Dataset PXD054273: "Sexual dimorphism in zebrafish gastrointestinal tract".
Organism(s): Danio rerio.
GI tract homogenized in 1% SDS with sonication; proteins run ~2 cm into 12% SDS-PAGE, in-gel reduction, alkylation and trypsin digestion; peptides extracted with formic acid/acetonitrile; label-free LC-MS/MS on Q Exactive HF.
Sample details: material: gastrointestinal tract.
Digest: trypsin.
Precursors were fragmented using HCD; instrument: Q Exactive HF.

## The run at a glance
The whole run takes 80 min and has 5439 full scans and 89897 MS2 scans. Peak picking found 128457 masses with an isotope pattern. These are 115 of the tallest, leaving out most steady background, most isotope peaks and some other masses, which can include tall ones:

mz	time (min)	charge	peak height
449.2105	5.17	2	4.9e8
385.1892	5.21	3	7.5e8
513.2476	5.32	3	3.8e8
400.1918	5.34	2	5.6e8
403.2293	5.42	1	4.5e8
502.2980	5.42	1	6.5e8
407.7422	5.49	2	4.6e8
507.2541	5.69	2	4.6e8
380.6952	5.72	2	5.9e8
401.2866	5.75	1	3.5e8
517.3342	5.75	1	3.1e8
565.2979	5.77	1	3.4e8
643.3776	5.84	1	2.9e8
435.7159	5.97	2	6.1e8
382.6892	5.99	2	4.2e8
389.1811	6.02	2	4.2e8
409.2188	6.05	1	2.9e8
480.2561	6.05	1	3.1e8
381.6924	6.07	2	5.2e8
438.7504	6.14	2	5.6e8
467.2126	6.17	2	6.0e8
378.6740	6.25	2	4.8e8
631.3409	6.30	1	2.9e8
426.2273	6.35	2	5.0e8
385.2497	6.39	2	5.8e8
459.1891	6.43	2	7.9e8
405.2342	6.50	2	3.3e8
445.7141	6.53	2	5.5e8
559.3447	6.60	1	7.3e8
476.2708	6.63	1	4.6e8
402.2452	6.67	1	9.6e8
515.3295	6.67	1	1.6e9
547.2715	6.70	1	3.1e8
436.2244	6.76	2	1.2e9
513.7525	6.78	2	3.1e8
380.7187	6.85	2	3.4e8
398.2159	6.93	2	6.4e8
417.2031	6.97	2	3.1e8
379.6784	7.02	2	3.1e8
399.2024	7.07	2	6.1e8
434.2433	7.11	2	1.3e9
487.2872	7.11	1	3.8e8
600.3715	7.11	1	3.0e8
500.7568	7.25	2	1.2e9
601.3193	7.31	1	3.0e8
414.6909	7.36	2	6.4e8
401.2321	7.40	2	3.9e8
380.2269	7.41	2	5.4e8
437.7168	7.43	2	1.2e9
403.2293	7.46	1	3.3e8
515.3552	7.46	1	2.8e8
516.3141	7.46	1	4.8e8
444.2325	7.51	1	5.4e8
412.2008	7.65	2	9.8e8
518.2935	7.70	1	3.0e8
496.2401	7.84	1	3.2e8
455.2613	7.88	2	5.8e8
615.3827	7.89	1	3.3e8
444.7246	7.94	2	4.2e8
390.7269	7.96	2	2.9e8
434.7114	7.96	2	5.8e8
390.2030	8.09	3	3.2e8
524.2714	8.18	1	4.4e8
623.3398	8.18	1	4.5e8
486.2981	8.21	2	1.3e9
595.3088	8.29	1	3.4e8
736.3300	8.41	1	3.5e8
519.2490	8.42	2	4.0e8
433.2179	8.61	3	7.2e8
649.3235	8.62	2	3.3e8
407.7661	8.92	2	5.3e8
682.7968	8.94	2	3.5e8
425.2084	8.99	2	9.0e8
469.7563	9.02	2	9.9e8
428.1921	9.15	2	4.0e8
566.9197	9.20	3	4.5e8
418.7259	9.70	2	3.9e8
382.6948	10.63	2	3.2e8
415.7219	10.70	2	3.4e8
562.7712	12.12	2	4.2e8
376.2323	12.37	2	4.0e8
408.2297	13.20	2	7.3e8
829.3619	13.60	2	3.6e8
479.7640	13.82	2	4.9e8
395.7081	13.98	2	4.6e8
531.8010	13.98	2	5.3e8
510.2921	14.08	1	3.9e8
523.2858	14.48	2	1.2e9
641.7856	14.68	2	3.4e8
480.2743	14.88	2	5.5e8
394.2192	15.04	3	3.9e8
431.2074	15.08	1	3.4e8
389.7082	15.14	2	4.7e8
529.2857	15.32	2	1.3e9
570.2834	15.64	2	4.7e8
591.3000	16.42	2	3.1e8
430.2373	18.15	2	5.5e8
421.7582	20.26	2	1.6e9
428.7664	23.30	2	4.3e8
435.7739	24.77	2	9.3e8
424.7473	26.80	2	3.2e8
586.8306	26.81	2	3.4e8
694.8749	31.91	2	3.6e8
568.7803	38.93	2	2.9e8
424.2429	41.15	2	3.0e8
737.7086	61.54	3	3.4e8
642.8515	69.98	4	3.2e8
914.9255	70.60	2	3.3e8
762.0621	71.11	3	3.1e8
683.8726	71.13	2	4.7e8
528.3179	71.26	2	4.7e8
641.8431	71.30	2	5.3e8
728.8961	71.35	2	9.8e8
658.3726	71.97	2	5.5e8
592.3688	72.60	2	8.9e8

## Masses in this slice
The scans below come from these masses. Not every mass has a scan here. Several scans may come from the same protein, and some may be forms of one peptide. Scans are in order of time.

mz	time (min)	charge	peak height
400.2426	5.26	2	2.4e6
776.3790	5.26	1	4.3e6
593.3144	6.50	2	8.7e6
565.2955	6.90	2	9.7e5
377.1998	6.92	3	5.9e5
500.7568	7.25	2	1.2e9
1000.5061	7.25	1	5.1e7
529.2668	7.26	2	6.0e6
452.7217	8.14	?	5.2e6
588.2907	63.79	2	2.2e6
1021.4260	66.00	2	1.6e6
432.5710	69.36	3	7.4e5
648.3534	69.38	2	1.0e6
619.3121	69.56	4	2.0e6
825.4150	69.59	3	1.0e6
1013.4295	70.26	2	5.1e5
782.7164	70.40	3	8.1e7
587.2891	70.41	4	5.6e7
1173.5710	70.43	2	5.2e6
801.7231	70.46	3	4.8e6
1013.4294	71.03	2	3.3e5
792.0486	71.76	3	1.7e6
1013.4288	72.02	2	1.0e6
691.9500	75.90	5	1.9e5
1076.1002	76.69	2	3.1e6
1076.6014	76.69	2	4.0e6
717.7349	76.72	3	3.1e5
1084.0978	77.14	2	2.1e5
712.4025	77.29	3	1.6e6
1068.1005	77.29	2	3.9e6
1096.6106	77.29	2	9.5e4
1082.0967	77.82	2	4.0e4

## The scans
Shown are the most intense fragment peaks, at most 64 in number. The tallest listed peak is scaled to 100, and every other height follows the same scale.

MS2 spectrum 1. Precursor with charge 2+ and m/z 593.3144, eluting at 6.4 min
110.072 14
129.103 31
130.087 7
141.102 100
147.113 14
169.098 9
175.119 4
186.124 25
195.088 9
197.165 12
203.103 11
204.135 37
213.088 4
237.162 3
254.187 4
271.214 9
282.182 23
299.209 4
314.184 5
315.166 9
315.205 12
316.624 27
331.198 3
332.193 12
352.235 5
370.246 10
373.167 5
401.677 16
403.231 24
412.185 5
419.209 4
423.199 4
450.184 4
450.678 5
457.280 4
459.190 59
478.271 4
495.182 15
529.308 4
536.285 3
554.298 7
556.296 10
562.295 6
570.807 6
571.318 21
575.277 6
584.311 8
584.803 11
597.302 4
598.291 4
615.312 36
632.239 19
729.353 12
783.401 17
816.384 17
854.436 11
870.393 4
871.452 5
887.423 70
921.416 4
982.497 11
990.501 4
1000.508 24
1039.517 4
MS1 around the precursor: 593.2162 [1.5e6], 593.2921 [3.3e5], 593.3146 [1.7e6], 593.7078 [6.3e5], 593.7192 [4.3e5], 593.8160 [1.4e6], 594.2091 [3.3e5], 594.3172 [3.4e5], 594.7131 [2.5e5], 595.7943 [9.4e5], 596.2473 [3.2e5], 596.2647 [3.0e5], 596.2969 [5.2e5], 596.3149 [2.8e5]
First choice: (+57.02)-KLASNPDAQGK (confidence 45%); K(+57.02)LASNPDAQGK (confidence 45%)
Protein: a variant or close relative of Alpha-1-antitrypsin precursor (serpina1, Q5SPJ4)
Ions assigned, taking the likeliest candidate: 129.103 is y1-H2O, 130.087 is y1-NH3, 147.113 is y1, 186.124 is b1, 204.135 is y2, 213.088 is PD internal, 271.214 is a2, 282.182 is b2-NH3, 299.209 is b2, 314.184 is y3-H2O, 315.166 is y3-NH3, 332.193 is y3, 352.235 is b3-H2O, 370.246 is b3, 403.231 is y4, 412.185 is PDAQ internal, 419.209 is b8-NH3++, 457.280 is b4, 554.298 is b5-NH3, 571.318 is b5, 584.311 is parent-H2O++, 584.803 is parent-NH3++, 597.302 is y6-H2O, 615.312 is y6, 729.353 is y7, 783.401 is b7, 816.384 is y8, 854.436 is b8, 870.393 is y9-NH3, 887.423 is y9, 982.497 is b9, 1000.508 is y10, 1039.517 is b10

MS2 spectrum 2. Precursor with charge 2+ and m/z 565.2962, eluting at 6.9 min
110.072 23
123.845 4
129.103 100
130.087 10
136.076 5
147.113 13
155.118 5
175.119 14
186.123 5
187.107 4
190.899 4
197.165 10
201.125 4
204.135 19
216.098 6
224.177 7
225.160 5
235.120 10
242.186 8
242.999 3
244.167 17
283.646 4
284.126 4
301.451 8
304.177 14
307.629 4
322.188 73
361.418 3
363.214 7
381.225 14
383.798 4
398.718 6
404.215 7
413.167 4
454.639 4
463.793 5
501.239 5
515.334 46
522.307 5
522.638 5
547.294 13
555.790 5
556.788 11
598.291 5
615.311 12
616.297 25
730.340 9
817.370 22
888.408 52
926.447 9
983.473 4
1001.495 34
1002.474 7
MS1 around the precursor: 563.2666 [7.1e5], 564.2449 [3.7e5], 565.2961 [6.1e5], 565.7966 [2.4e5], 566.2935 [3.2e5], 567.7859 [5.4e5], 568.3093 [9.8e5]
First choice: KLASNPDAQ(+0.98)GK (confidence 98%)
Protein: a variant or close relative of Alpha-1-antitrypsin precursor (serpina1, Q5SPJ4)
Ions assigned: 129.103 is y1-H2O, 130.087 is y1-NH3, 147.113 is y1, 186.123 is y2-H2O, 187.107 is y2-NH3, 204.135 is y2, 224.177 is b2-H2O, 225.160 is b2-NH3, 242.186 is b2, 284.126 is PDA internal, 404.215 is y4, 413.167 is PDAQ(+0.98) internal, 556.788 is parent-NH3++, 598.291 is y6-H2O, 616.297 is y6, 730.340 is y7, 817.370 is y8, 888.408 is y9, 926.447 is b9, 983.473 is b10, 1001.495 is y10

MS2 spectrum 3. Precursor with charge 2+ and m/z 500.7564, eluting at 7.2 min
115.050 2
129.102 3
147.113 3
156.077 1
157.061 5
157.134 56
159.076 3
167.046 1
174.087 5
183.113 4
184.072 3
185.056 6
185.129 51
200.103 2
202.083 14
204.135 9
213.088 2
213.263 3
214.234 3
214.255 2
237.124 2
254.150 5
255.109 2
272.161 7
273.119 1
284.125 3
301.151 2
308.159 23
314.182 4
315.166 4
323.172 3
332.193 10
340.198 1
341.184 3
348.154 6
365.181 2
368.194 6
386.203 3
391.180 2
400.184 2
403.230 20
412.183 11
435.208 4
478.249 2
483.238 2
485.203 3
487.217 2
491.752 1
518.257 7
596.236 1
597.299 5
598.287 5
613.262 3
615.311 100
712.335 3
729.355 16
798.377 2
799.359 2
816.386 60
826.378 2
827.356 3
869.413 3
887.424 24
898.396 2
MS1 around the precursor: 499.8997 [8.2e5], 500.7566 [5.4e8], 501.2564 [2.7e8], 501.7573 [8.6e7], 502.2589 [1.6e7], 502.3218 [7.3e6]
First choice: LASNPDAQGK (confidence 99%)
Protein: a variant or close relative of Alpha-1-antitrypsin precursor (serpina1, Q5SPJ4)
Ions assigned: 129.102 is y1-H2O, 147.113 is y1, 157.134 is a2, 159.076 is AS internal, 174.087 is SN-CO internal, 184.072 is SN-H2O internal, 185.129 is b2, 200.103 is AQ internal, 202.083 is SN internal, 204.135 is y2, 213.088 is PD internal, 254.150 is b3-H2O, 255.109 is ASN-H2O internal, 272.161 is b3, 273.119 is ASN internal, 284.125 is PDA internal, 308.159 is y6++, 314.182 is y3-H2O, 315.166 is y3-NH3, 332.193 is y3, 365.181 is y7++, 368.194 is b4-H2O, 386.203 is b4, 400.184 is y8-NH3++, 403.230 is y4, 412.183 is PDAQ internal, 435.208 is y9-H2O++, 491.752 is parent-H2O++, 518.257 is y5, 597.299 is y6-H2O, 598.287 is b6, 615.311 is y6, 729.355 is y7, 798.377 is y8-H2O, 799.359 is y8-NH3, 816.386 is y8, 869.413 is y9-H2O, 887.424 is y9

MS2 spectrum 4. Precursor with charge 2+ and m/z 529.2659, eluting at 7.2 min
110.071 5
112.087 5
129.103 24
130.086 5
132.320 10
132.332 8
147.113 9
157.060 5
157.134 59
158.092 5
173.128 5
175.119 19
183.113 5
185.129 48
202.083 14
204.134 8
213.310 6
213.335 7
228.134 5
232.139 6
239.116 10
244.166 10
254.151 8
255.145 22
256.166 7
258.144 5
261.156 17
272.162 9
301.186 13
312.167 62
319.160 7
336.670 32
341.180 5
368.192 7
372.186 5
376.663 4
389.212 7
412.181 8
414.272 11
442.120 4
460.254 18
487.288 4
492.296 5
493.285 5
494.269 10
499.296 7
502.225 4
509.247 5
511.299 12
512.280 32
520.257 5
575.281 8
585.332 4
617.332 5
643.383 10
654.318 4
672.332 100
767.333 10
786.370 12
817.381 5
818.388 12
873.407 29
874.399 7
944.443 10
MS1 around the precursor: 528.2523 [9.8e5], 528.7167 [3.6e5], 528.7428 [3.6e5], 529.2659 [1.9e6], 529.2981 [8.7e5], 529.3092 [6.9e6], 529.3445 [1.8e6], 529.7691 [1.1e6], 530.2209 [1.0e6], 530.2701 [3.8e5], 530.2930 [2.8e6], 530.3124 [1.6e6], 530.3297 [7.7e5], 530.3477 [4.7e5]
First choice: no reliable match

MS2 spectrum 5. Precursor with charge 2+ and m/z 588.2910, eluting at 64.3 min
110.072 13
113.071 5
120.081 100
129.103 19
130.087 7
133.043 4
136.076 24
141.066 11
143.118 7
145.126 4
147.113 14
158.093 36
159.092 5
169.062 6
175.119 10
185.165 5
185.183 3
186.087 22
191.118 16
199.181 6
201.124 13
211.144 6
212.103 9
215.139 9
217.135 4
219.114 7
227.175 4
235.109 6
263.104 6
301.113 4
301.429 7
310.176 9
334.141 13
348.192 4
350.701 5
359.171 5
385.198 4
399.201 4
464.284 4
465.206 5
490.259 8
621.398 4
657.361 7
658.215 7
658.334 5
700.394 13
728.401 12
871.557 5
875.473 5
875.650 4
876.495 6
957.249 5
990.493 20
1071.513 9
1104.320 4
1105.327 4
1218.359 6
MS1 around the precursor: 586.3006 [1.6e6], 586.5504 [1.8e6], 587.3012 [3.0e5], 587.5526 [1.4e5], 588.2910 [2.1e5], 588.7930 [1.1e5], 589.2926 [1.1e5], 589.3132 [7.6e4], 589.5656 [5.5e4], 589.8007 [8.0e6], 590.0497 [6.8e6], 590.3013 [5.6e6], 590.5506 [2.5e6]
First choice: NADFAFSLYK (confidence 99%)
Protein: Alpha-1-antitrypsin precursor (serpina1, Q5SPJ4)
Ions assigned: 120.081 is F immonium, 129.103 is y1-H2O, 130.087 is y1-NH3, 136.076 is Y immonium, 147.113 is y1, 158.093 is a2, 169.062 is b2-NH3, 186.087 is b2, 191.118 is FA-CO internal, 201.124 is SL internal, 219.114 is FA internal, 235.109 is FS internal, 263.104 is DF internal, 301.113 is b3, 310.176 is y2, 334.141 is ADF internal, 348.192 is FSL internal, 657.361 is y5, 728.401 is y6, 875.473 is y7, 990.493 is y8

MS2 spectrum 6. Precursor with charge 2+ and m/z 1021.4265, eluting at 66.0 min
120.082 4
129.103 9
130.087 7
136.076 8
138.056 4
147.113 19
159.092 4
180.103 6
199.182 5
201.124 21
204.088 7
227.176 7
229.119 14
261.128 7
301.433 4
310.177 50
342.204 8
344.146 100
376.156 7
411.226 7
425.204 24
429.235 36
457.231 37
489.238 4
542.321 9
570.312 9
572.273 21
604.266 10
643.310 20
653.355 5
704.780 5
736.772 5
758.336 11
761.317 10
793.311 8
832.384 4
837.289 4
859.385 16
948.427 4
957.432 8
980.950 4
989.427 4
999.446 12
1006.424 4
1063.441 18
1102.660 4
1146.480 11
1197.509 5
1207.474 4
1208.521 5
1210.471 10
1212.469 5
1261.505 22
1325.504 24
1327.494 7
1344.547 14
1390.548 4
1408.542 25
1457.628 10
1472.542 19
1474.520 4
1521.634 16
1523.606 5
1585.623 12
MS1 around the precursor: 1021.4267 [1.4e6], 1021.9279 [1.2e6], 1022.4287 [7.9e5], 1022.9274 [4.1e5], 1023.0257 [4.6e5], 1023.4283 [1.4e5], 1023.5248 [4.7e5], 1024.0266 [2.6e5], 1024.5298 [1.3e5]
First choice: LDDILM(+15.99)DM(+31.99)GMTDAFDYK (confidence 50%); LDDILM(+15.99)DMGM(+31.99)TDAFDYK (confidence 35%)
Protein: a variant or close relative of Alpha-1-antitrypsin precursor (serpina1, Q5SPJ4)
Ions assigned, taking the likeliest candidate: 120.082 is F immonium, 129.103 is y1-H2O, 130.087 is y1-NH3, 136.076 is Y immonium, 147.113 is y1, 199.182 is IL-CO internal, 201.124 is a2, 227.176 is IL internal, 229.119 is b2, 261.128 is LM(+15.99) internal, 310.177 is y2, 342.204 is DIL internal, 344.146 is b3, 376.156 is LM(+15.99)D internal, 425.204 is y3, 429.235 is a4, 457.231 is b4, 489.238 is DILM(+15.99) internal, 542.321 is a5, 570.312 is b5, 572.273 is y4, 643.310 is y5, 653.355 is b6-CH4SO, 704.780 is y12-CH4SO++, 736.772 is y12++, 758.336 is y6, 761.317 is y13-CH4SO++, 793.311 is y13++, 832.384 is b7, 859.385 is y7, 989.427 is parent-CH4SO++, 1210.471 is y10, 1325.504 is y11, 1408.542 is y12-CH4SO, 1472.542 is y12, 1521.634 is y13-CH4SO, 1585.623 is y13

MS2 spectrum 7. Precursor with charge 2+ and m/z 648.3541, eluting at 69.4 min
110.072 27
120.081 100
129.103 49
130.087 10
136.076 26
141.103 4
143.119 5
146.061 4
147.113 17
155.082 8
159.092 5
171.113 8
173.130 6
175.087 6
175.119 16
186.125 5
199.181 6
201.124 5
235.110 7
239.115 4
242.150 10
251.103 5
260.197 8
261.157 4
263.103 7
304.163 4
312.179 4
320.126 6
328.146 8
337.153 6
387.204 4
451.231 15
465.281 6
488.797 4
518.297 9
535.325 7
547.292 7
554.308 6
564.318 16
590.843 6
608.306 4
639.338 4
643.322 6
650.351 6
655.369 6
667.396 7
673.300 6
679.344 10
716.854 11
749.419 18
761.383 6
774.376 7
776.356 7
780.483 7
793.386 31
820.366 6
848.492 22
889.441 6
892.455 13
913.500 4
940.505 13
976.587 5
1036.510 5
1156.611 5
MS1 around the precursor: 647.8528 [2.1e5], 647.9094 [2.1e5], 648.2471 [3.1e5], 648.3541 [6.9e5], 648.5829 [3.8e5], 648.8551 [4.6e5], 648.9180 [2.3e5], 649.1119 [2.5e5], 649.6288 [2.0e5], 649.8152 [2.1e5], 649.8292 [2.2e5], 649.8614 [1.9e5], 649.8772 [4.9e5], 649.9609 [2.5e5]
First choice: DGFKVVDQFLK (confidence 99%)
Protein: Alpha-1-antitrypsin precursor (serpina1, Q5SPJ4)
Ions assigned: 120.081 is F immonium, 129.103 is y1-H2O, 130.087 is y1-NH3, 147.113 is y1, 260.197 is y2, 320.126 is b3, 488.797 is y8++, 518.297 is y4-NH3, 535.325 is y4, 547.292 is b5, 590.843 is y10++, 650.351 is y5, 749.419 is y6, 761.383 is b7, 848.492 is y7, 889.441 is b8, 976.587 is y8, 1036.510 is b9

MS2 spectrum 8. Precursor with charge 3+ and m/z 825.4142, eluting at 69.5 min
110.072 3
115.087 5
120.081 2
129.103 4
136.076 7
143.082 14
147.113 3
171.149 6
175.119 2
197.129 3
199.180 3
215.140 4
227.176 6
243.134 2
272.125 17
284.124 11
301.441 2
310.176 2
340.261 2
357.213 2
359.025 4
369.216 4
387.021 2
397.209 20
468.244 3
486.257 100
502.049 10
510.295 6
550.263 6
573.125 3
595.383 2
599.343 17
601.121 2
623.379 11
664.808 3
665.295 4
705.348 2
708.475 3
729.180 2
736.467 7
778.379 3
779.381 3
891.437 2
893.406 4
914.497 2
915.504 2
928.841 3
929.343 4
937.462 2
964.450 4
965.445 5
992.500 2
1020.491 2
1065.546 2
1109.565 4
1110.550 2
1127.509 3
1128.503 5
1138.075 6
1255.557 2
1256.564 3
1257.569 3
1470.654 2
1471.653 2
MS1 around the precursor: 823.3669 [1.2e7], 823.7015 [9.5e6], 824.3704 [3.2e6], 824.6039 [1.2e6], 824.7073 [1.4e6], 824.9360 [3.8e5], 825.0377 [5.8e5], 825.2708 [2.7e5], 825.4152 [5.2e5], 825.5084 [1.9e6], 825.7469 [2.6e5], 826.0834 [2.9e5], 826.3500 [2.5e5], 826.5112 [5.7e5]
First choice: unassigned

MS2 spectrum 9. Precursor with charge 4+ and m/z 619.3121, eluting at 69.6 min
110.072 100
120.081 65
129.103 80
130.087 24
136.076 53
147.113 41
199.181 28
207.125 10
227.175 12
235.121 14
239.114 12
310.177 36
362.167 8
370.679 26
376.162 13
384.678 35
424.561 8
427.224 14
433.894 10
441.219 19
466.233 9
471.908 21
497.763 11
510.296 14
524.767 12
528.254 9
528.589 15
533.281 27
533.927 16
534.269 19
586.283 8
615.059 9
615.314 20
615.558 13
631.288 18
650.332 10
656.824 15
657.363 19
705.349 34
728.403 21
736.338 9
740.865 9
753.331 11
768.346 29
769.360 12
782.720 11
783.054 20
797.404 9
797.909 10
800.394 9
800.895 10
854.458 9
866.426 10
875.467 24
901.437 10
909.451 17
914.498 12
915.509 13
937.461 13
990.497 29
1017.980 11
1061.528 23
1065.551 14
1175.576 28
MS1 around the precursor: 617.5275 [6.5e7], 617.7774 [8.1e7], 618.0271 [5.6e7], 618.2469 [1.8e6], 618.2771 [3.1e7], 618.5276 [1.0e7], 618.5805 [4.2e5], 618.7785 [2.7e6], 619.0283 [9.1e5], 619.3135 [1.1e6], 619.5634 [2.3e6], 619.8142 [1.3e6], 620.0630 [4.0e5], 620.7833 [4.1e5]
Compared with scan 5, this peptide measures about 1298.65 Da heavier. Recurring here: that scan's y1, y2, y5, y6, y7 and y8.
First choice: KGVDAC(+57.02)HLLAPHNADFAFSLYK (confidence 99%)
Protein: Alpha-1-antitrypsin precursor (serpina1, Q5SPJ4)
Ions assigned: 110.072 is H immonium, 120.081 is F immonium, 129.103 is y1-H2O, 130.087 is y1-NH3, 136.076 is Y immonium, 147.113 is y1, 199.181 is LL-CO internal, 207.125 is PH-CO internal, 227.175 is LL internal, 235.121 is PH internal, 310.177 is y2, 376.162 is b7-NH3++, 384.678 is b7++, 433.894 is b12+++, 441.219 is b8++, 471.908 is b13+++, 497.763 is b9++, 510.296 is y4, 524.767 is b10-NH3++, 533.281 is b10++, 533.927 is b15+++, 615.059 is parent-NH3++++, 615.314 is y16+++, 631.288 is b6, 650.332 is b12++, 656.824 is y11++, 657.363 is y5, 705.349 is y12++, 728.403 is y6, 740.865 is y13++, 768.346 is b7, 782.720 is y21+++, 783.054 is y21+++ iso1, 797.404 is y14++, 797.909 is y14++ iso1, 800.394 is b15++, 800.895 is b15++ iso1, 875.467 is y7, 909.451 is b17++, 990.497 is y8, 1017.980 is b19-NH3++, 1061.528 is y9, 1065.551 is b10, 1175.576 is y10

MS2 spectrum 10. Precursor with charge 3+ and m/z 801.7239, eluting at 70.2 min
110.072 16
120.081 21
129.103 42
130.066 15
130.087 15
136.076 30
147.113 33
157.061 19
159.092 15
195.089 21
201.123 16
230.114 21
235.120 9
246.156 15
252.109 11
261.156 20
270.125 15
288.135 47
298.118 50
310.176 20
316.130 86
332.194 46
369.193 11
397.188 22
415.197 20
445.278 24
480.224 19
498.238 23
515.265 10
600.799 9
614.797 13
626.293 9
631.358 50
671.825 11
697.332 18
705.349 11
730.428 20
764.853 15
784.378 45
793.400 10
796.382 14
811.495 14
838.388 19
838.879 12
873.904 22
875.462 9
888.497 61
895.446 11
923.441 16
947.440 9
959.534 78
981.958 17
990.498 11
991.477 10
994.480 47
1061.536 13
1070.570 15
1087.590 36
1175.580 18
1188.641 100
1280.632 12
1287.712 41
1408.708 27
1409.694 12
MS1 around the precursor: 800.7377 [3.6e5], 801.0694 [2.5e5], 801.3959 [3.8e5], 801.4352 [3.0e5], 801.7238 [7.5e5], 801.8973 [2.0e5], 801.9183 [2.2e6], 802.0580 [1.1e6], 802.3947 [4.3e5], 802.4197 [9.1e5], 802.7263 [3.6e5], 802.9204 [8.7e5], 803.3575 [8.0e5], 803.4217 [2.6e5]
First choice: GVDAC(+57.02)H(+57.02)LLAPHNADFAFSLYK (confidence 45%); GVD(+57.02)AC(+57.02)HLLAPHNADFAFSLYK (confidence 20%); (+57.02)-GVDAC(+57.02)HLLAPHNADFAFSLYK (confidence 5%)
Protein: Alpha-1-antitrypsin precursor (serpina1, Q5SPJ4), if the peptide is right
Ions assigned, taking the likeliest candidate: 110.072 is H immonium, 120.081 is F immonium, 129.103 is a2, 130.087 is y1-NH3, 136.076 is Y immonium, 147.113 is y1, 310.176 is y2, 614.797 is b11++, 671.825 is b12++, 705.349 is y12++, 764.853 is b14++, 838.388 is b15++, 873.904 is b16++, 875.462 is y7, 895.446 is a8, 923.441 is b8, 947.440 is b17++, 981.958 is b18-H2O++, 990.498 is y8, 994.480 is b9, 1061.536 is y9, 1175.580 is y10, 1409.694 is y12

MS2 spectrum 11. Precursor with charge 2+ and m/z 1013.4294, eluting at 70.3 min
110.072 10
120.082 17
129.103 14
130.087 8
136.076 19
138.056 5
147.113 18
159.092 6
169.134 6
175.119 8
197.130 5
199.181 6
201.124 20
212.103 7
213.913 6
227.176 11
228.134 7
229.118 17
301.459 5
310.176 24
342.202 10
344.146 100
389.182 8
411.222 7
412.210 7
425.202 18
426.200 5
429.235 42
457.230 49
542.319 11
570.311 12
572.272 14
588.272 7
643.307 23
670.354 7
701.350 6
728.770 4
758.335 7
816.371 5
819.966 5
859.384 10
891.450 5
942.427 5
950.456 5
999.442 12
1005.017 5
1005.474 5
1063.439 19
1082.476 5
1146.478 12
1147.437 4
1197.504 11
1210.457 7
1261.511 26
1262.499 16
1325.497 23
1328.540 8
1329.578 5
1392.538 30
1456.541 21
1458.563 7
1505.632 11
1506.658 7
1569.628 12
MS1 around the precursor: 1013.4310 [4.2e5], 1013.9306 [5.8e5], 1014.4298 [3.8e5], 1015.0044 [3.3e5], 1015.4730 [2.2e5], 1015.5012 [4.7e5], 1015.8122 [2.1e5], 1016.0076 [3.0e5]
First choice: LDDILMDM(+15.99)GM(+15.99)TDAFDYK (confidence 99%)
Protein: a variant or close relative of Alpha-1-antitrypsin precursor (serpina1, Q5SPJ4)
Ions assigned: 120.082 is F immonium, 129.103 is y1-H2O, 130.087 is y1-NH3, 136.076 is Y immonium, 147.113 is y1, 199.181 is IL-CO internal, 201.124 is a2, 227.176 is IL internal, 229.118 is b2, 310.176 is y2, 342.202 is DIL internal, 344.146 is b3, 425.202 is y3, 429.235 is a4, 457.230 is b4, 542.319 is a5, 570.311 is b5, 572.272 is y4, 643.307 is y5, 701.350 is b6, 728.770 is y12++, 758.335 is y6, 816.371 is b7, 859.384 is y7, 999.442 is y9-CH4SO, 1063.439 is y9, 1146.478 is y10-CH4SO, 1261.511 is y11-CH4SO, 1325.497 is y11, 1392.538 is y12-CH4SO, 1456.541 is y12, 1505.632 is y13-CH4SO, 1569.628 is y13

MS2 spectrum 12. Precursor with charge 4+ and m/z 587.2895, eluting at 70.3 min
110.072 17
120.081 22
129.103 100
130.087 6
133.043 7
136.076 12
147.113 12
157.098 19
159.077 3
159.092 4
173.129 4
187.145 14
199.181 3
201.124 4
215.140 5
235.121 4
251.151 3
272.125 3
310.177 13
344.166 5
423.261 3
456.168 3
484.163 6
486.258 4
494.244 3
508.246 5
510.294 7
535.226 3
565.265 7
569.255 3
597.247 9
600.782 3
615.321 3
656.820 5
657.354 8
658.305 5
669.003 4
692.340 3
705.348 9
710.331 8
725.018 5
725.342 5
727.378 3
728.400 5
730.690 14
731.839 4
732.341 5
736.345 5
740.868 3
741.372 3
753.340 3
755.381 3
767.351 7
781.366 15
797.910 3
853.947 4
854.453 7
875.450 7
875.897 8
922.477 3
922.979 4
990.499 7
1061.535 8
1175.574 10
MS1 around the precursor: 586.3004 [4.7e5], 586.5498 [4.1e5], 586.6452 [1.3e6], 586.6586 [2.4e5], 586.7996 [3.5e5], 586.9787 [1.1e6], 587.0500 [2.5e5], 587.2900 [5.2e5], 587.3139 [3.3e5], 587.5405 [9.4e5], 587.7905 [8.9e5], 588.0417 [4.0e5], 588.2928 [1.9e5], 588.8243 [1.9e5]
Against scan 9, this peptide measures about 128.09 Da lighter. Recurring here: scan 9's y6, y8, y9, y10, y11++, y12++, y13++ and y16+++. Moved by the same mass, divided by the ion's charge: scan 9's b15++ to 736.345 (b14++ here).
First choice: GVDAC(+57.02)HLLAPHNADFAFSLYK (confidence 99%)
Protein: Alpha-1-antitrypsin precursor (serpina1, Q5SPJ4)
Ions assigned: 110.072 is H immonium, 120.081 is F immonium, 129.103 is a2, 130.087 is y1-NH3, 133.043 is C(cam) immonium, 136.076 is Y immonium, 147.113 is y1, 157.098 is b2, 173.129 is SL-CO internal, 201.124 is SL internal, 235.121 is PH internal, 251.151 is HL internal, 272.125 is b3, 310.177 is y2, 423.261 is y3, 484.163 is DAC(+57.02)H internal, 494.244 is y13+++, 510.294 is y4, 535.226 is PHNAD internal, 615.321 is y16+++, 656.820 is y11++, 657.354 is y5, 692.340 is y18+++, 705.348 is y12++, 725.342 is a7, 728.400 is y6, 730.690 is y19+++, 736.345 is b14++, 740.868 is y13++, 741.372 is y13++ iso1, 753.340 is b7, 853.947 is y15++, 854.453 is y15++ iso1, 922.477 is y16++, 922.979 is y16++ iso1, 990.499 is y8, 1061.535 is y9, 1175.574 is y10

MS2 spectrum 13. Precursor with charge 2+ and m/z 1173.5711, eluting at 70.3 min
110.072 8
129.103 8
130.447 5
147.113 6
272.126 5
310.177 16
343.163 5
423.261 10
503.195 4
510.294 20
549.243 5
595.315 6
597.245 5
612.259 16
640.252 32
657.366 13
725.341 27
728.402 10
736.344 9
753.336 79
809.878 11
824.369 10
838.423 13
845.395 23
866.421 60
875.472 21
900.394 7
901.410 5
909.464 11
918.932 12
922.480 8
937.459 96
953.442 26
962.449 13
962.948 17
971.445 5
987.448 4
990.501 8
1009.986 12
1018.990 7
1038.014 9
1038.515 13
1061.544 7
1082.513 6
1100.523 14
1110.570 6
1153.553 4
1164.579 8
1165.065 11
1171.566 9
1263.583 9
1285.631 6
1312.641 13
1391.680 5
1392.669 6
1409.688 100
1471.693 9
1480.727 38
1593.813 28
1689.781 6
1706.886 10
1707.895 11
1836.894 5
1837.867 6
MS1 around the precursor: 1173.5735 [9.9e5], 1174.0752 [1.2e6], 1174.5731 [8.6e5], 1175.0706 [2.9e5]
The same neutral mass as scan 12, in a different charge state and at about the same time. Recurring here: scan 12's y2, y3, y4, y5, y6, y8, y9 and y16++.
First choice: GVDAC(+57.02)HLLAPHNADFAFSLYK (confidence 99%)
Protein: Alpha-1-antitrypsin precursor (serpina1, Q5SPJ4)
Ions assigned: 110.072 is H immonium, 129.103 is a2, 147.113 is y1, 272.126 is b3, 310.177 is y2, 343.163 is b4, 423.261 is y3, 503.195 is b5, 510.294 is y4, 612.259 is a6, 640.252 is b6, 657.366 is y5, 725.341 is a7, 728.402 is y6, 736.344 is b14++, 753.336 is b7, 809.878 is b15++, 838.423 is a8, 845.395 is b16++, 866.421 is b8, 875.472 is y7, 909.464 is a9, 918.932 is b17++, 922.480 is y16++, 937.459 is b9, 953.442 is b18-H2O++, 962.449 is b18++, 962.948 is b18++ iso1, 990.501 is y8, 1009.986 is b19-H2O++, 1018.990 is b19++, 1038.014 is y18++, 1038.515 is y18++ iso1, 1061.544 is y9, 1100.523 is b20++, 1153.553 is b11-H2O, 1164.579 is parent-H2O++, 1165.065 is parent-NH3++, 1171.566 is b11, 1285.631 is b12, 1312.641 is y11, 1391.680 is y12-H2O, 1392.669 is y12-NH3, 1409.688 is y12, 1471.693 is b14, 1480.727 is y13, 1593.813 is y14, 1689.781 is b16, 1706.886 is y15, 1707.895 is y15 iso1

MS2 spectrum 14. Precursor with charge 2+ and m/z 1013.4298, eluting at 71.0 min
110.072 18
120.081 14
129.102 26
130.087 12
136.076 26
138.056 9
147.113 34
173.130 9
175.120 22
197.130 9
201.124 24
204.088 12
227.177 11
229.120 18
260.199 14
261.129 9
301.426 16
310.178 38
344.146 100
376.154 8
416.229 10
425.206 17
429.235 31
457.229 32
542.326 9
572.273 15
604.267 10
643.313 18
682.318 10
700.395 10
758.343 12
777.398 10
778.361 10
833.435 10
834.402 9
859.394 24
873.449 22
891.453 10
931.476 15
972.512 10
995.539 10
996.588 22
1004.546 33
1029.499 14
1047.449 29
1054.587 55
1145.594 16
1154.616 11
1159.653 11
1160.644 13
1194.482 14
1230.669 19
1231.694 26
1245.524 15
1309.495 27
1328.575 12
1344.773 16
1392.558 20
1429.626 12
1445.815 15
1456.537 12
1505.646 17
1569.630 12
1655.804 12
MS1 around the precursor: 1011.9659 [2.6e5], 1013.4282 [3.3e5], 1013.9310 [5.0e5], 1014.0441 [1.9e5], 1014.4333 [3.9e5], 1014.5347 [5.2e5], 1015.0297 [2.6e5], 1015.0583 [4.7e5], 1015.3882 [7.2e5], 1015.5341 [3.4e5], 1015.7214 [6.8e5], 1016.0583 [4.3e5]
Same precursor as scan 11. A modification may sit on another residue here, which would move the fragments between the two sites. Shared peaks include that scan's y2, y3, y4, y5, y6, y7, y12 and y13.
First choice: LDDILM(+15.99)DM(+15.99)GMTDAFDYK (confidence 98%)
Protein: a variant or close relative of Alpha-1-antitrypsin precursor (serpina1, Q5SPJ4)
Ions assigned: 120.081 is F immonium, 129.102 is y1-H2O, 130.087 is y1-NH3, 136.076 is Y immonium, 147.113 is y1, 201.124 is a2, 227.177 is IL internal, 229.120 is b2, 261.129 is LM(+15.99) internal, 310.178 is y2, 344.146 is b3, 376.154 is LM(+15.99)D internal, 425.206 is y3, 429.235 is a4, 457.229 is b4, 572.273 is y4, 643.313 is y5, 758.343 is y6, 859.394 is y7, 1047.449 is y9, 1194.482 is y10, 1309.495 is y11, 1392.558 is y12-CH4SO, 1456.537 is y12, 1569.630 is y13

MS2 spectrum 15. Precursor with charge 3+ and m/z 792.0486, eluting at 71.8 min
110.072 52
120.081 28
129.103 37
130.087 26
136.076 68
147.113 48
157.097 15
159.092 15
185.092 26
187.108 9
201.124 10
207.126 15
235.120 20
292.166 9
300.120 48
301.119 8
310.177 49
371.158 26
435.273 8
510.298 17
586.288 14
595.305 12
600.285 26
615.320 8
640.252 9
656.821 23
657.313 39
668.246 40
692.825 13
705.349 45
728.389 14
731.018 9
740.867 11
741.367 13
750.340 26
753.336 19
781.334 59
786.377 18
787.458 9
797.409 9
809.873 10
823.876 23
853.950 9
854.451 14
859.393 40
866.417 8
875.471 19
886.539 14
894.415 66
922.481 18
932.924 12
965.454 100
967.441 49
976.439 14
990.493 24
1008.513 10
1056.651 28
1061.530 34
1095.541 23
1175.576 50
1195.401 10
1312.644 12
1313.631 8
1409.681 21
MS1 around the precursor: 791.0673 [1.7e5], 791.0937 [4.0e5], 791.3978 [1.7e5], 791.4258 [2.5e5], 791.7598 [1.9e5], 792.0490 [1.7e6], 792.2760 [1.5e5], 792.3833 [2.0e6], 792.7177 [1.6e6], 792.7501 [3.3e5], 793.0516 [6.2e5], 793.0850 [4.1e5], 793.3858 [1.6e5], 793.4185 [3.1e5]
Against scan 12, the neutral mass is about 28.00 Da heavier. Recurring here: that scan's y8, y9, y10, y11++, y12++, y13++, y15++ and y16++. Shifted by that mass, divided by the ion's charge: that scan's b2 to 185.092, b3 to 300.120, b7 to 781.334, b14++ to 750.340.
First choice: (+27.99)-GVDAC(+57.02)HLLAPHNADFAFSLYK (confidence 80%)
Protein: Alpha-1-antitrypsin precursor (serpina1, Q5SPJ4), if the peptide is right
Ions assigned: 110.072 is H immonium, 120.081 is F immonium, 129.103 is y1-H2O, 130.087 is y1-NH3, 136.076 is Y immonium, 147.113 is y1, 157.097 is a2, 185.092 is b2, 201.124 is SL internal, 207.126 is PH-CO internal, 235.120 is PH internal, 292.166 is y2-H2O, 300.120 is b3, 310.177 is y2, 371.158 is b4, 435.273 is HLLA internal, 510.298 is y4, 600.285 is b11++, 640.252 is a6, 656.821 is y11++, 657.313 is b12++, 668.246 is b6, 692.825 is b13++, 705.349 is y12++, 728.389 is y6, 740.867 is y13++, 741.367 is y13++ iso1, 750.340 is b14++, 753.336 is a7, 781.334 is b7, 786.377 is parent-NH3+++, 797.409 is y14++, 823.876 is b15++, 853.950 is y15++, 854.451 is y15++ iso1, 859.393 is b16++, 866.417 is a8, 875.471 is y7, 894.415 is b8, 922.481 is y16++, 932.924 is b17++, 965.454 is b9, 967.441 is b18-H2O++, 976.439 is b18++, 990.493 is y8, 1061.530 is y9, 1095.541 is y19++, 1175.576 is y10, 1312.644 is y11, 1409.681 is y12

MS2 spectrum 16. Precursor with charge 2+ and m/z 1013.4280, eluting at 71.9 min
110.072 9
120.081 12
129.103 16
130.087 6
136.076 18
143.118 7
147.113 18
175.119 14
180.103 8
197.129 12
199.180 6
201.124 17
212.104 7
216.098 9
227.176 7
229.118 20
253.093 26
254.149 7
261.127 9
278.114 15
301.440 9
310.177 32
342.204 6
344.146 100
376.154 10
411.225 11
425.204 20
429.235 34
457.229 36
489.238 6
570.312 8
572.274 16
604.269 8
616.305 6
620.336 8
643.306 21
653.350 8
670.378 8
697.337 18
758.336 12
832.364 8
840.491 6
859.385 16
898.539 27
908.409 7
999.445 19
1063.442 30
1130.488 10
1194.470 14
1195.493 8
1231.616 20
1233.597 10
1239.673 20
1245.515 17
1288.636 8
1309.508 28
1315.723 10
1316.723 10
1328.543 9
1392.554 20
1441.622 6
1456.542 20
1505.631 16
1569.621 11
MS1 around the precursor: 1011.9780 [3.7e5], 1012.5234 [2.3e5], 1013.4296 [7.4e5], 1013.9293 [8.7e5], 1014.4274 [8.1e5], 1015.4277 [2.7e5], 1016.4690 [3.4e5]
Same precursor as scan 11, but 2 min later. A modification may sit on another residue here, which would move the fragments between the two sites. Recurring here: that scan's y3, y4, y5, y6, y7, y9, y12 and y13.
First choice: LDDILM(+15.99)DMGM(+15.99)TDAFDYK (confidence 98%)
Protein: a variant or close relative of Alpha-1-antitrypsin precursor (serpina1, Q5SPJ4)
Ions assigned: 120.081 is F immonium, 129.103 is y1-H2O, 130.087 is y1-NH3, 136.076 is Y immonium, 147.113 is y1, 199.180 is IL-CO internal, 201.124 is a2, 227.176 is IL internal, 229.118 is b2, 261.127 is LM(+15.99) internal, 310.177 is y2, 342.204 is DIL internal, 344.146 is b3, 376.154 is LM(+15.99)D internal, 425.204 is y3, 429.235 is a4, 457.229 is b4, 489.238 is DILM(+15.99) internal, 570.312 is b5, 572.274 is y4, 643.306 is y5, 653.350 is b6-CH4SO, 758.336 is y6, 832.364 is b7, 859.385 is y7, 999.445 is y9-CH4SO, 1063.442 is y9, 1130.488 is y10-CH4SO, 1194.470 is y10, 1245.515 is y11-CH4SO, 1309.508 is y11, 1456.542 is y12, 1505.631 is y13-CH4SO, 1569.621 is y13

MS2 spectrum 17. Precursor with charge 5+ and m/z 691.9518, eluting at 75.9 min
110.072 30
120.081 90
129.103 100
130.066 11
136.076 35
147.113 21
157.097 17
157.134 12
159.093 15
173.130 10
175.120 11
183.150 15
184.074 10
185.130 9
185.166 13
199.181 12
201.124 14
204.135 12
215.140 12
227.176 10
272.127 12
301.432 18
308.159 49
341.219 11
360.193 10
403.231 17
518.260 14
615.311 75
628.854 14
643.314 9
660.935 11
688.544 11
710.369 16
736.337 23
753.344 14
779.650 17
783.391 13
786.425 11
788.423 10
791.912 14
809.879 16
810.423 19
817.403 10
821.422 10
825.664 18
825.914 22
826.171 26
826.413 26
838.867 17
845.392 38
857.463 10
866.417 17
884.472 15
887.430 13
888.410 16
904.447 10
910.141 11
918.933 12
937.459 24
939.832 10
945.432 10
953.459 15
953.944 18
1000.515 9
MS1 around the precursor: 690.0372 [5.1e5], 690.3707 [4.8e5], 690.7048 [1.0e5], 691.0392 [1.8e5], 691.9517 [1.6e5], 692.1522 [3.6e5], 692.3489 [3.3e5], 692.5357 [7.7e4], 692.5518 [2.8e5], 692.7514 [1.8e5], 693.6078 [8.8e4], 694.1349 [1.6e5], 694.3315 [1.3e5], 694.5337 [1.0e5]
Relative to scan 12, the neutral mass is about 1109.59 Da heavier. Recurring here: scan 12's b2, b3, b7, b14++ and y1.
First choice: GVDAC(+57.02)HLLAPHNADFAFSLYKKLASNPDAQGK (confidence 99%)
Protein: a variant or close relative of Alpha-1-antitrypsin precursor (serpina1, Q5SPJ4)
Ions assigned: 110.072 is H immonium, 120.081 is F immonium, 129.103 is a2, 136.076 is Y immonium, 147.113 is y1, 157.097 is b2, 157.134 is LA-CO internal, 173.130 is SL-CO internal, 185.130 is LA internal, 199.181 is LL-CO internal, 201.124 is SL internal, 204.135 is y2, 227.176 is LL internal, 272.127 is b3, 308.159 is y6++, 403.231 is y4, 518.260 is y5, 615.311 is y6, 628.854 is y12++, 643.314 is b12++, 688.544 is parent-NH3^5, 736.337 is b14++, 753.344 is b7, 809.879 is b15++, 845.392 is b16++, 866.417 is b8, 887.430 is y9, 918.933 is b17++, 937.459 is b9, 953.944 is b18-NH3++, 1000.515 is y10

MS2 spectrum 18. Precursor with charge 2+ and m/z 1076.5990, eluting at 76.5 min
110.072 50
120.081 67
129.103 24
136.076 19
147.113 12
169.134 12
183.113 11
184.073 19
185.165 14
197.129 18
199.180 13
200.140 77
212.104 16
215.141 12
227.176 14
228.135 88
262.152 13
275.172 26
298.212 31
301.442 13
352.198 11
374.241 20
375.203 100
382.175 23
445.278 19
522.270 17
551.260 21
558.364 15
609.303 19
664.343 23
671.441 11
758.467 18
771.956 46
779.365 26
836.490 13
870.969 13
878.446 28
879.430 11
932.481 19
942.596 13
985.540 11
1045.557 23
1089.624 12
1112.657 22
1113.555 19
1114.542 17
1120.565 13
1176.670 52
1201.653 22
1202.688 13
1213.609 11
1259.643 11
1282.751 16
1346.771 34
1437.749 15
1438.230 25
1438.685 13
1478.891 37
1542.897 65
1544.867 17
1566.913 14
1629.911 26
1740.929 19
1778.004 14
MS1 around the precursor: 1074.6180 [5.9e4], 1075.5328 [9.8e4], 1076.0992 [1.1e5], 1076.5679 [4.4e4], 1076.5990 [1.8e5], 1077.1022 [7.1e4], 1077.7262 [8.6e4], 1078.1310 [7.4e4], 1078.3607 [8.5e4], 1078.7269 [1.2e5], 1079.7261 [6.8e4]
First choice: NIFFSPVGISM(+15.99)ALSLLAVGAK via the M+1 peak (confidence 99%)
Protein: Alpha-1-antitrypsin precursor (serpina1, Q5SPJ4)
Ions assigned: 120.081 is F immonium, 129.103 is y1-H2O, 147.113 is y1, 169.134 is PV-CO internal, 197.129 is PV internal, 199.180 is LL-CO internal, 200.140 is a2, 227.176 is LL internal, 228.135 is b2, 275.172 is y3, 298.212 is LLA internal, 374.241 is y4, 375.203 is b3, 382.175 is FFS internal, 445.278 is y5, 522.270 is b4, 558.364 is y6, 609.303 is b5, 671.441 is y7, 758.467 is y8, 771.956 is y16++, 942.596 is y10, 1089.624 is y11, 1176.670 is y12, 1346.771 is y14, 1478.891 is y16-CH4SO, 1542.897 is y16, 1629.911 is y17

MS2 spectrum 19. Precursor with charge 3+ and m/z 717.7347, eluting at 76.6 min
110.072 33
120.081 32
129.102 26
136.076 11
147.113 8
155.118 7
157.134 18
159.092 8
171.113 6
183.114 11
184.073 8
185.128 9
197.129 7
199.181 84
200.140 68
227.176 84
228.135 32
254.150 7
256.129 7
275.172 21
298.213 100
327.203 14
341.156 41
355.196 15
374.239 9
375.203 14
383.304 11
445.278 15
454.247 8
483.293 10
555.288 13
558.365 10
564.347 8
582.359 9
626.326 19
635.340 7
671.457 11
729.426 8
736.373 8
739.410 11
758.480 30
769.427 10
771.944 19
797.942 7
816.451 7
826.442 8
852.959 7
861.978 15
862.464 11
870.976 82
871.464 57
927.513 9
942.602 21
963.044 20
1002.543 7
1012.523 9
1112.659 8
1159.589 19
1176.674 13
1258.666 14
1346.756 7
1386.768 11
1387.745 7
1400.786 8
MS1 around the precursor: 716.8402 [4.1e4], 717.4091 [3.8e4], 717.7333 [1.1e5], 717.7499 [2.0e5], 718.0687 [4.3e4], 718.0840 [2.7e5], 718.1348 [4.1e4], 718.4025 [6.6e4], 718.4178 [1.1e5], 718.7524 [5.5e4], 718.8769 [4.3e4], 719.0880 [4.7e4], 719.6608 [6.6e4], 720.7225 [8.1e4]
First choice: NIFFSPVGISM(+15.99)ALSLLAVGAK (confidence 99%)
Protein: Alpha-1-antitrypsin precursor (serpina1, Q5SPJ4)
Ions assigned: 120.081 is F immonium, 129.102 is y1-H2O, 147.113 is y1, 200.140 is a2, 228.135 is b2, 254.150 is PVG internal, 275.172 is y3, 298.213 is LLA internal, 374.239 is y4, 375.203 is b3, 445.278 is y5, 558.365 is y6, 671.457 is y7, 758.480 is y8, 771.944 is y16++, 942.602 is y10, 1176.674 is y12, 1346.756 is y14

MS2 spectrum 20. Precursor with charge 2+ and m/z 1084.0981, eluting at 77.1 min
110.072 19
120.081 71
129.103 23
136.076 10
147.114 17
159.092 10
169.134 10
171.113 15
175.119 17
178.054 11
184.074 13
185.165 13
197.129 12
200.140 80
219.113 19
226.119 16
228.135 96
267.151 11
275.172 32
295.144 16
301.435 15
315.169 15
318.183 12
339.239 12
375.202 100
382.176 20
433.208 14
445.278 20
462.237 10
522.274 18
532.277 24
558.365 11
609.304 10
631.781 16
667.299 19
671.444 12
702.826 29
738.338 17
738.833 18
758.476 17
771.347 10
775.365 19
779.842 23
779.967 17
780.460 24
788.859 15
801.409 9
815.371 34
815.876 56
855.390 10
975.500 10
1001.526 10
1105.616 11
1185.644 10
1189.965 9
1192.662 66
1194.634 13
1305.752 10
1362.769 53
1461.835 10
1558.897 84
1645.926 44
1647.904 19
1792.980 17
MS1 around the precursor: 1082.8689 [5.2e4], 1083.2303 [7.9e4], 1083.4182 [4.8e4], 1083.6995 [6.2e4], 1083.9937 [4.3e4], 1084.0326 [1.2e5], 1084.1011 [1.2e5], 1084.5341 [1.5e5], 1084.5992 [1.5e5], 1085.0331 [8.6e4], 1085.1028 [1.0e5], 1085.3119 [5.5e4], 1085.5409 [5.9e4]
Against scan 19, this peptide measures about 16.00 Da heavier. Shared peaks include that scan's b2, b3, y1, y3, y5, y6, y7 and y8. Moved by the same mass: that scan's y12 to 1192.662, y14 to 1362.769.
First choice: NIFFSPVGISM(+31.99)ALSLLAVGAK (confidence 90%)
Protein: Alpha-1-antitrypsin precursor (serpina1, Q5SPJ4)
Ions assigned: 120.081 is F immonium, 129.103 is y1-H2O, 147.114 is y1, 169.134 is PV-CO internal, 171.113 is GI internal, 197.129 is PV internal, 200.140 is a2, 228.135 is b2, 267.151 is FF-CO internal, 275.172 is y3, 295.144 is FF internal, 375.202 is b3, 382.176 is FFS internal, 445.278 is y5, 522.274 is b4, 558.365 is y6, 609.304 is b5, 671.444 is y7, 758.476 is y8, 1105.616 is y11, 1192.662 is y12, 1305.752 is y13, 1362.769 is y14, 1461.835 is y15, 1558.897 is y16, 1645.926 is y17, 1792.980 is y18

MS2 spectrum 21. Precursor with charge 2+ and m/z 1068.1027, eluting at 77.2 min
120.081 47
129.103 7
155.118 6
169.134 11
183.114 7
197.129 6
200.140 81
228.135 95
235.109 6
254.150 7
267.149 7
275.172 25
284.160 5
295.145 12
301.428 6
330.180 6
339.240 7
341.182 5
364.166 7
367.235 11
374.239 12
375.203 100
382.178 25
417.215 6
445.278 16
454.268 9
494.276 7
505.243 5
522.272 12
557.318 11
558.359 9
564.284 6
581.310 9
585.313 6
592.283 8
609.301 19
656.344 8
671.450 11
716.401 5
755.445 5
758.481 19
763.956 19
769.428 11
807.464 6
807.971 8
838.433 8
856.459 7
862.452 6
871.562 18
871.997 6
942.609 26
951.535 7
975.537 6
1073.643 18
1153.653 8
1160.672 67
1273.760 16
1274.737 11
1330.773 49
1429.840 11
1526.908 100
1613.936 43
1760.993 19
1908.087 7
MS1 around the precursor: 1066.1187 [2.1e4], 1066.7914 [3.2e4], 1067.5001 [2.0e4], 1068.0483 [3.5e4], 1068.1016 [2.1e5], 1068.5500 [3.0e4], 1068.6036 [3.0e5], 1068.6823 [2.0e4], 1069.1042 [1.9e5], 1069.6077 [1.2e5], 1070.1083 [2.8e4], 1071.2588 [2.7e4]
Compared with scan 19, this peptide measures about 15.99 Da lighter. Recurring here: scan 19's b3, y3, y4, y5, y6, y7, y8 and y10. Moved by the same mass, divided by the ion's charge: that scan's y12 to 1160.672, y14 to 1330.773, y16++ to 763.956.
First choice: NIFFSPVGISMALSLLAVGAK (confidence 99%)
Protein: Alpha-1-antitrypsin precursor (serpina1, Q5SPJ4)
Ions assigned: 120.081 is F immonium, 129.103 is y1-H2O, 169.134 is PV-CO internal, 197.129 is PV internal, 200.140 is a2, 228.135 is b2, 235.109 is FS internal, 254.150 is PVG internal, 267.149 is FF-CO internal, 275.172 is y3, 284.160 is SPV internal, 295.145 is FF internal, 341.182 is SPVG internal, 364.166 is FFS-H2O internal, 367.235 is PVGI internal, 374.239 is y4, 375.203 is b3, 382.178 is FFS internal, 445.278 is y5, 454.268 is PVGIS internal, 494.276 is a4, 505.243 is b4-NH3, 522.272 is b4, 558.359 is y6, 581.310 is a5, 592.283 is b5-NH3, 609.301 is b5, 671.450 is y7, 755.445 is y16-NH3++, 758.481 is y8, 763.956 is y16++, 807.464 is y17++, 807.971 is y17++ iso1, 862.452 is b8, 871.562 is y9, 871.997 is y18-H2O++, 942.609 is y10, 975.537 is b9, 1073.643 is y11, 1160.672 is y12, 1273.760 is y13, 1330.773 is y14, 1429.840 is y15, 1526.908 is y16, 1613.936 is y17, 1760.993 is y18, 1908.087 is y19

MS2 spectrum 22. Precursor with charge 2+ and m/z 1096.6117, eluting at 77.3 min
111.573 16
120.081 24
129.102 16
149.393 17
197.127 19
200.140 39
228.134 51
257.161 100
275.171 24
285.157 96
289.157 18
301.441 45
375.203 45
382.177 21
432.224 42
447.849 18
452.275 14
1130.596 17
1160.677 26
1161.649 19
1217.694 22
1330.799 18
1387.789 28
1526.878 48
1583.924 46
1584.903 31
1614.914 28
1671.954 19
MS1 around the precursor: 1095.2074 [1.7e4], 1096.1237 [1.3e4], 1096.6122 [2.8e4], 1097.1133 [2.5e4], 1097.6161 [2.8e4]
First choice: NIFFSPVGISM(+57.02)ALSLLAVGAK (confidence 35%)
Protein: Alpha-1-antitrypsin precursor (serpina1, Q5SPJ4), if the peptide is right
Ions assigned: 120.081 is F immonium, 129.102 is y1-H2O, 200.140 is a2, 228.134 is b2, 257.161 is y3-H2O, 275.171 is y3, 375.203 is b3, 382.177 is FFS internal, 1217.694 is y12, 1387.789 is y14, 1583.924 is y16

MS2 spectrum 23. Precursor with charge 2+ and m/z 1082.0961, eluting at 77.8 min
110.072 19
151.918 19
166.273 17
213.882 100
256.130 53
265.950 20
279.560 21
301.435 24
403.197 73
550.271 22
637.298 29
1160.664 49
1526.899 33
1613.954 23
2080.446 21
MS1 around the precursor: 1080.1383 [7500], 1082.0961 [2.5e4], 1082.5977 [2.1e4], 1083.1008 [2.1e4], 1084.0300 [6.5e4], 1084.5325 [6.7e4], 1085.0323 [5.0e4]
First choice: (+27.99)-NIFFSPVGISMALSLLAVGAK (confidence 40%)
Protein: Alpha-1-antitrypsin precursor (serpina1, Q5SPJ4), if the peptide is right
Ions assigned: 256.130 is b2, 403.197 is b3, 550.271 is b4, 637.298 is b5, 1160.664 is y12, 1526.899 is y16, 1613.954 is y17

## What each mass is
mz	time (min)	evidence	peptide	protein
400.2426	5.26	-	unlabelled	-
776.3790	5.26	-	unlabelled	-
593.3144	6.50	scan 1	(+57.02)-KLASNPDAQGK (site uncertain)	a variant or close relative of serpina1
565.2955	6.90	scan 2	KLASNPDAQ(+0.98)GK	a variant or close relative of serpina1
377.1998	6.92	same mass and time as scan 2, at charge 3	KLASNPDAQ(+0.98)GK	a variant or close relative of serpina1
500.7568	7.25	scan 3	LASNPDAQGK	a variant or close relative of serpina1
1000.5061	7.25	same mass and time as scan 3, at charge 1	LASNPDAQGK	a variant or close relative of serpina1
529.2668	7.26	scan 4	unlabelled	-
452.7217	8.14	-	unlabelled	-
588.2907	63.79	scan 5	NADFAFSLYK	serpina1
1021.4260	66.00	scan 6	LDDILM(+15.99)DM(+31.99)GMTDAFDYK (site uncertain)	a variant or close relative of serpina1
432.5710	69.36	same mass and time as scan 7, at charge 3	DGFKVVDQFLK	serpina1
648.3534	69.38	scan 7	DGFKVVDQFLK	serpina1
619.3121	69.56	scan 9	KGVDAC(+57.02)HLLAPHNADFAFSLYK	serpina1
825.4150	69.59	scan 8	unlabelled	-
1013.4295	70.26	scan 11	LDDILMDM(+15.99)GM(+15.99)TDAFDYK	a variant or close relative of serpina1
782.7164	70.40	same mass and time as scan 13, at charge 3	GVDAC(+57.02)HLLAPHNADFAFSLYK	serpina1
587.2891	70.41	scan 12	GVDAC(+57.02)HLLAPHNADFAFSLYK	serpina1
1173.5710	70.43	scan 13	GVDAC(+57.02)HLLAPHNADFAFSLYK	serpina1
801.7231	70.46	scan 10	GVDAC(+57.02)H(+57.02)LLAPHNADFAFSLYK (only a guess)	serpina1, if the peptide is right
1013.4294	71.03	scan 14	LDDILM(+15.99)DM(+15.99)GMTDAFDYK	a variant or close relative of serpina1
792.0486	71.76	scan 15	(+27.99)-GVDAC(+57.02)HLLAPHNADFAFSLYK (uncertain)	serpina1, if the peptide is right
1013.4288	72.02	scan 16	LDDILM(+15.99)DMGM(+15.99)TDAFDYK	a variant or close relative of serpina1
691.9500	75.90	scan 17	GVDAC(+57.02)HLLAPHNADFAFSLYKKLASNPDAQGK	a variant or close relative of serpina1
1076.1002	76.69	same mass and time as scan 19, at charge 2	NIFFSPVGISM(+15.99)ALSLLAVGAK	serpina1
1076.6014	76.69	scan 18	NIFFSPVGISM(+15.99)ALSLLAVGAK via the M+1 peak	serpina1
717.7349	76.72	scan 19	NIFFSPVGISM(+15.99)ALSLLAVGAK	serpina1
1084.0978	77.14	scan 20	NIFFSPVGISM(+31.99)ALSLLAVGAK	serpina1
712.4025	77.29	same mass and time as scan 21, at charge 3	NIFFSPVGISMALSLLAVGAK	serpina1
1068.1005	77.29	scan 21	NIFFSPVGISMALSLLAVGAK	serpina1
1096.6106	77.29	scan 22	NIFFSPVGISM(+57.02)ALSLLAVGAK (only a guess)	serpina1, if the peptide is right
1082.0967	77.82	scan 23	(+27.99)-NIFFSPVGISMALSLLAVGAK (only a guess)	serpina1, if the peptide is right

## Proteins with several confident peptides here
- Scans 1, 2, 3, 5, 6, 7, 9, 11, 12, 13, 14, 16, 17, 18, 19, 20 and 21: 9 peptides of Alpha-1-antitrypsin precursor (serpina1, Q5SPJ4) or of its close relatives. Scans 10, 15, 22 and 23 may belong here too.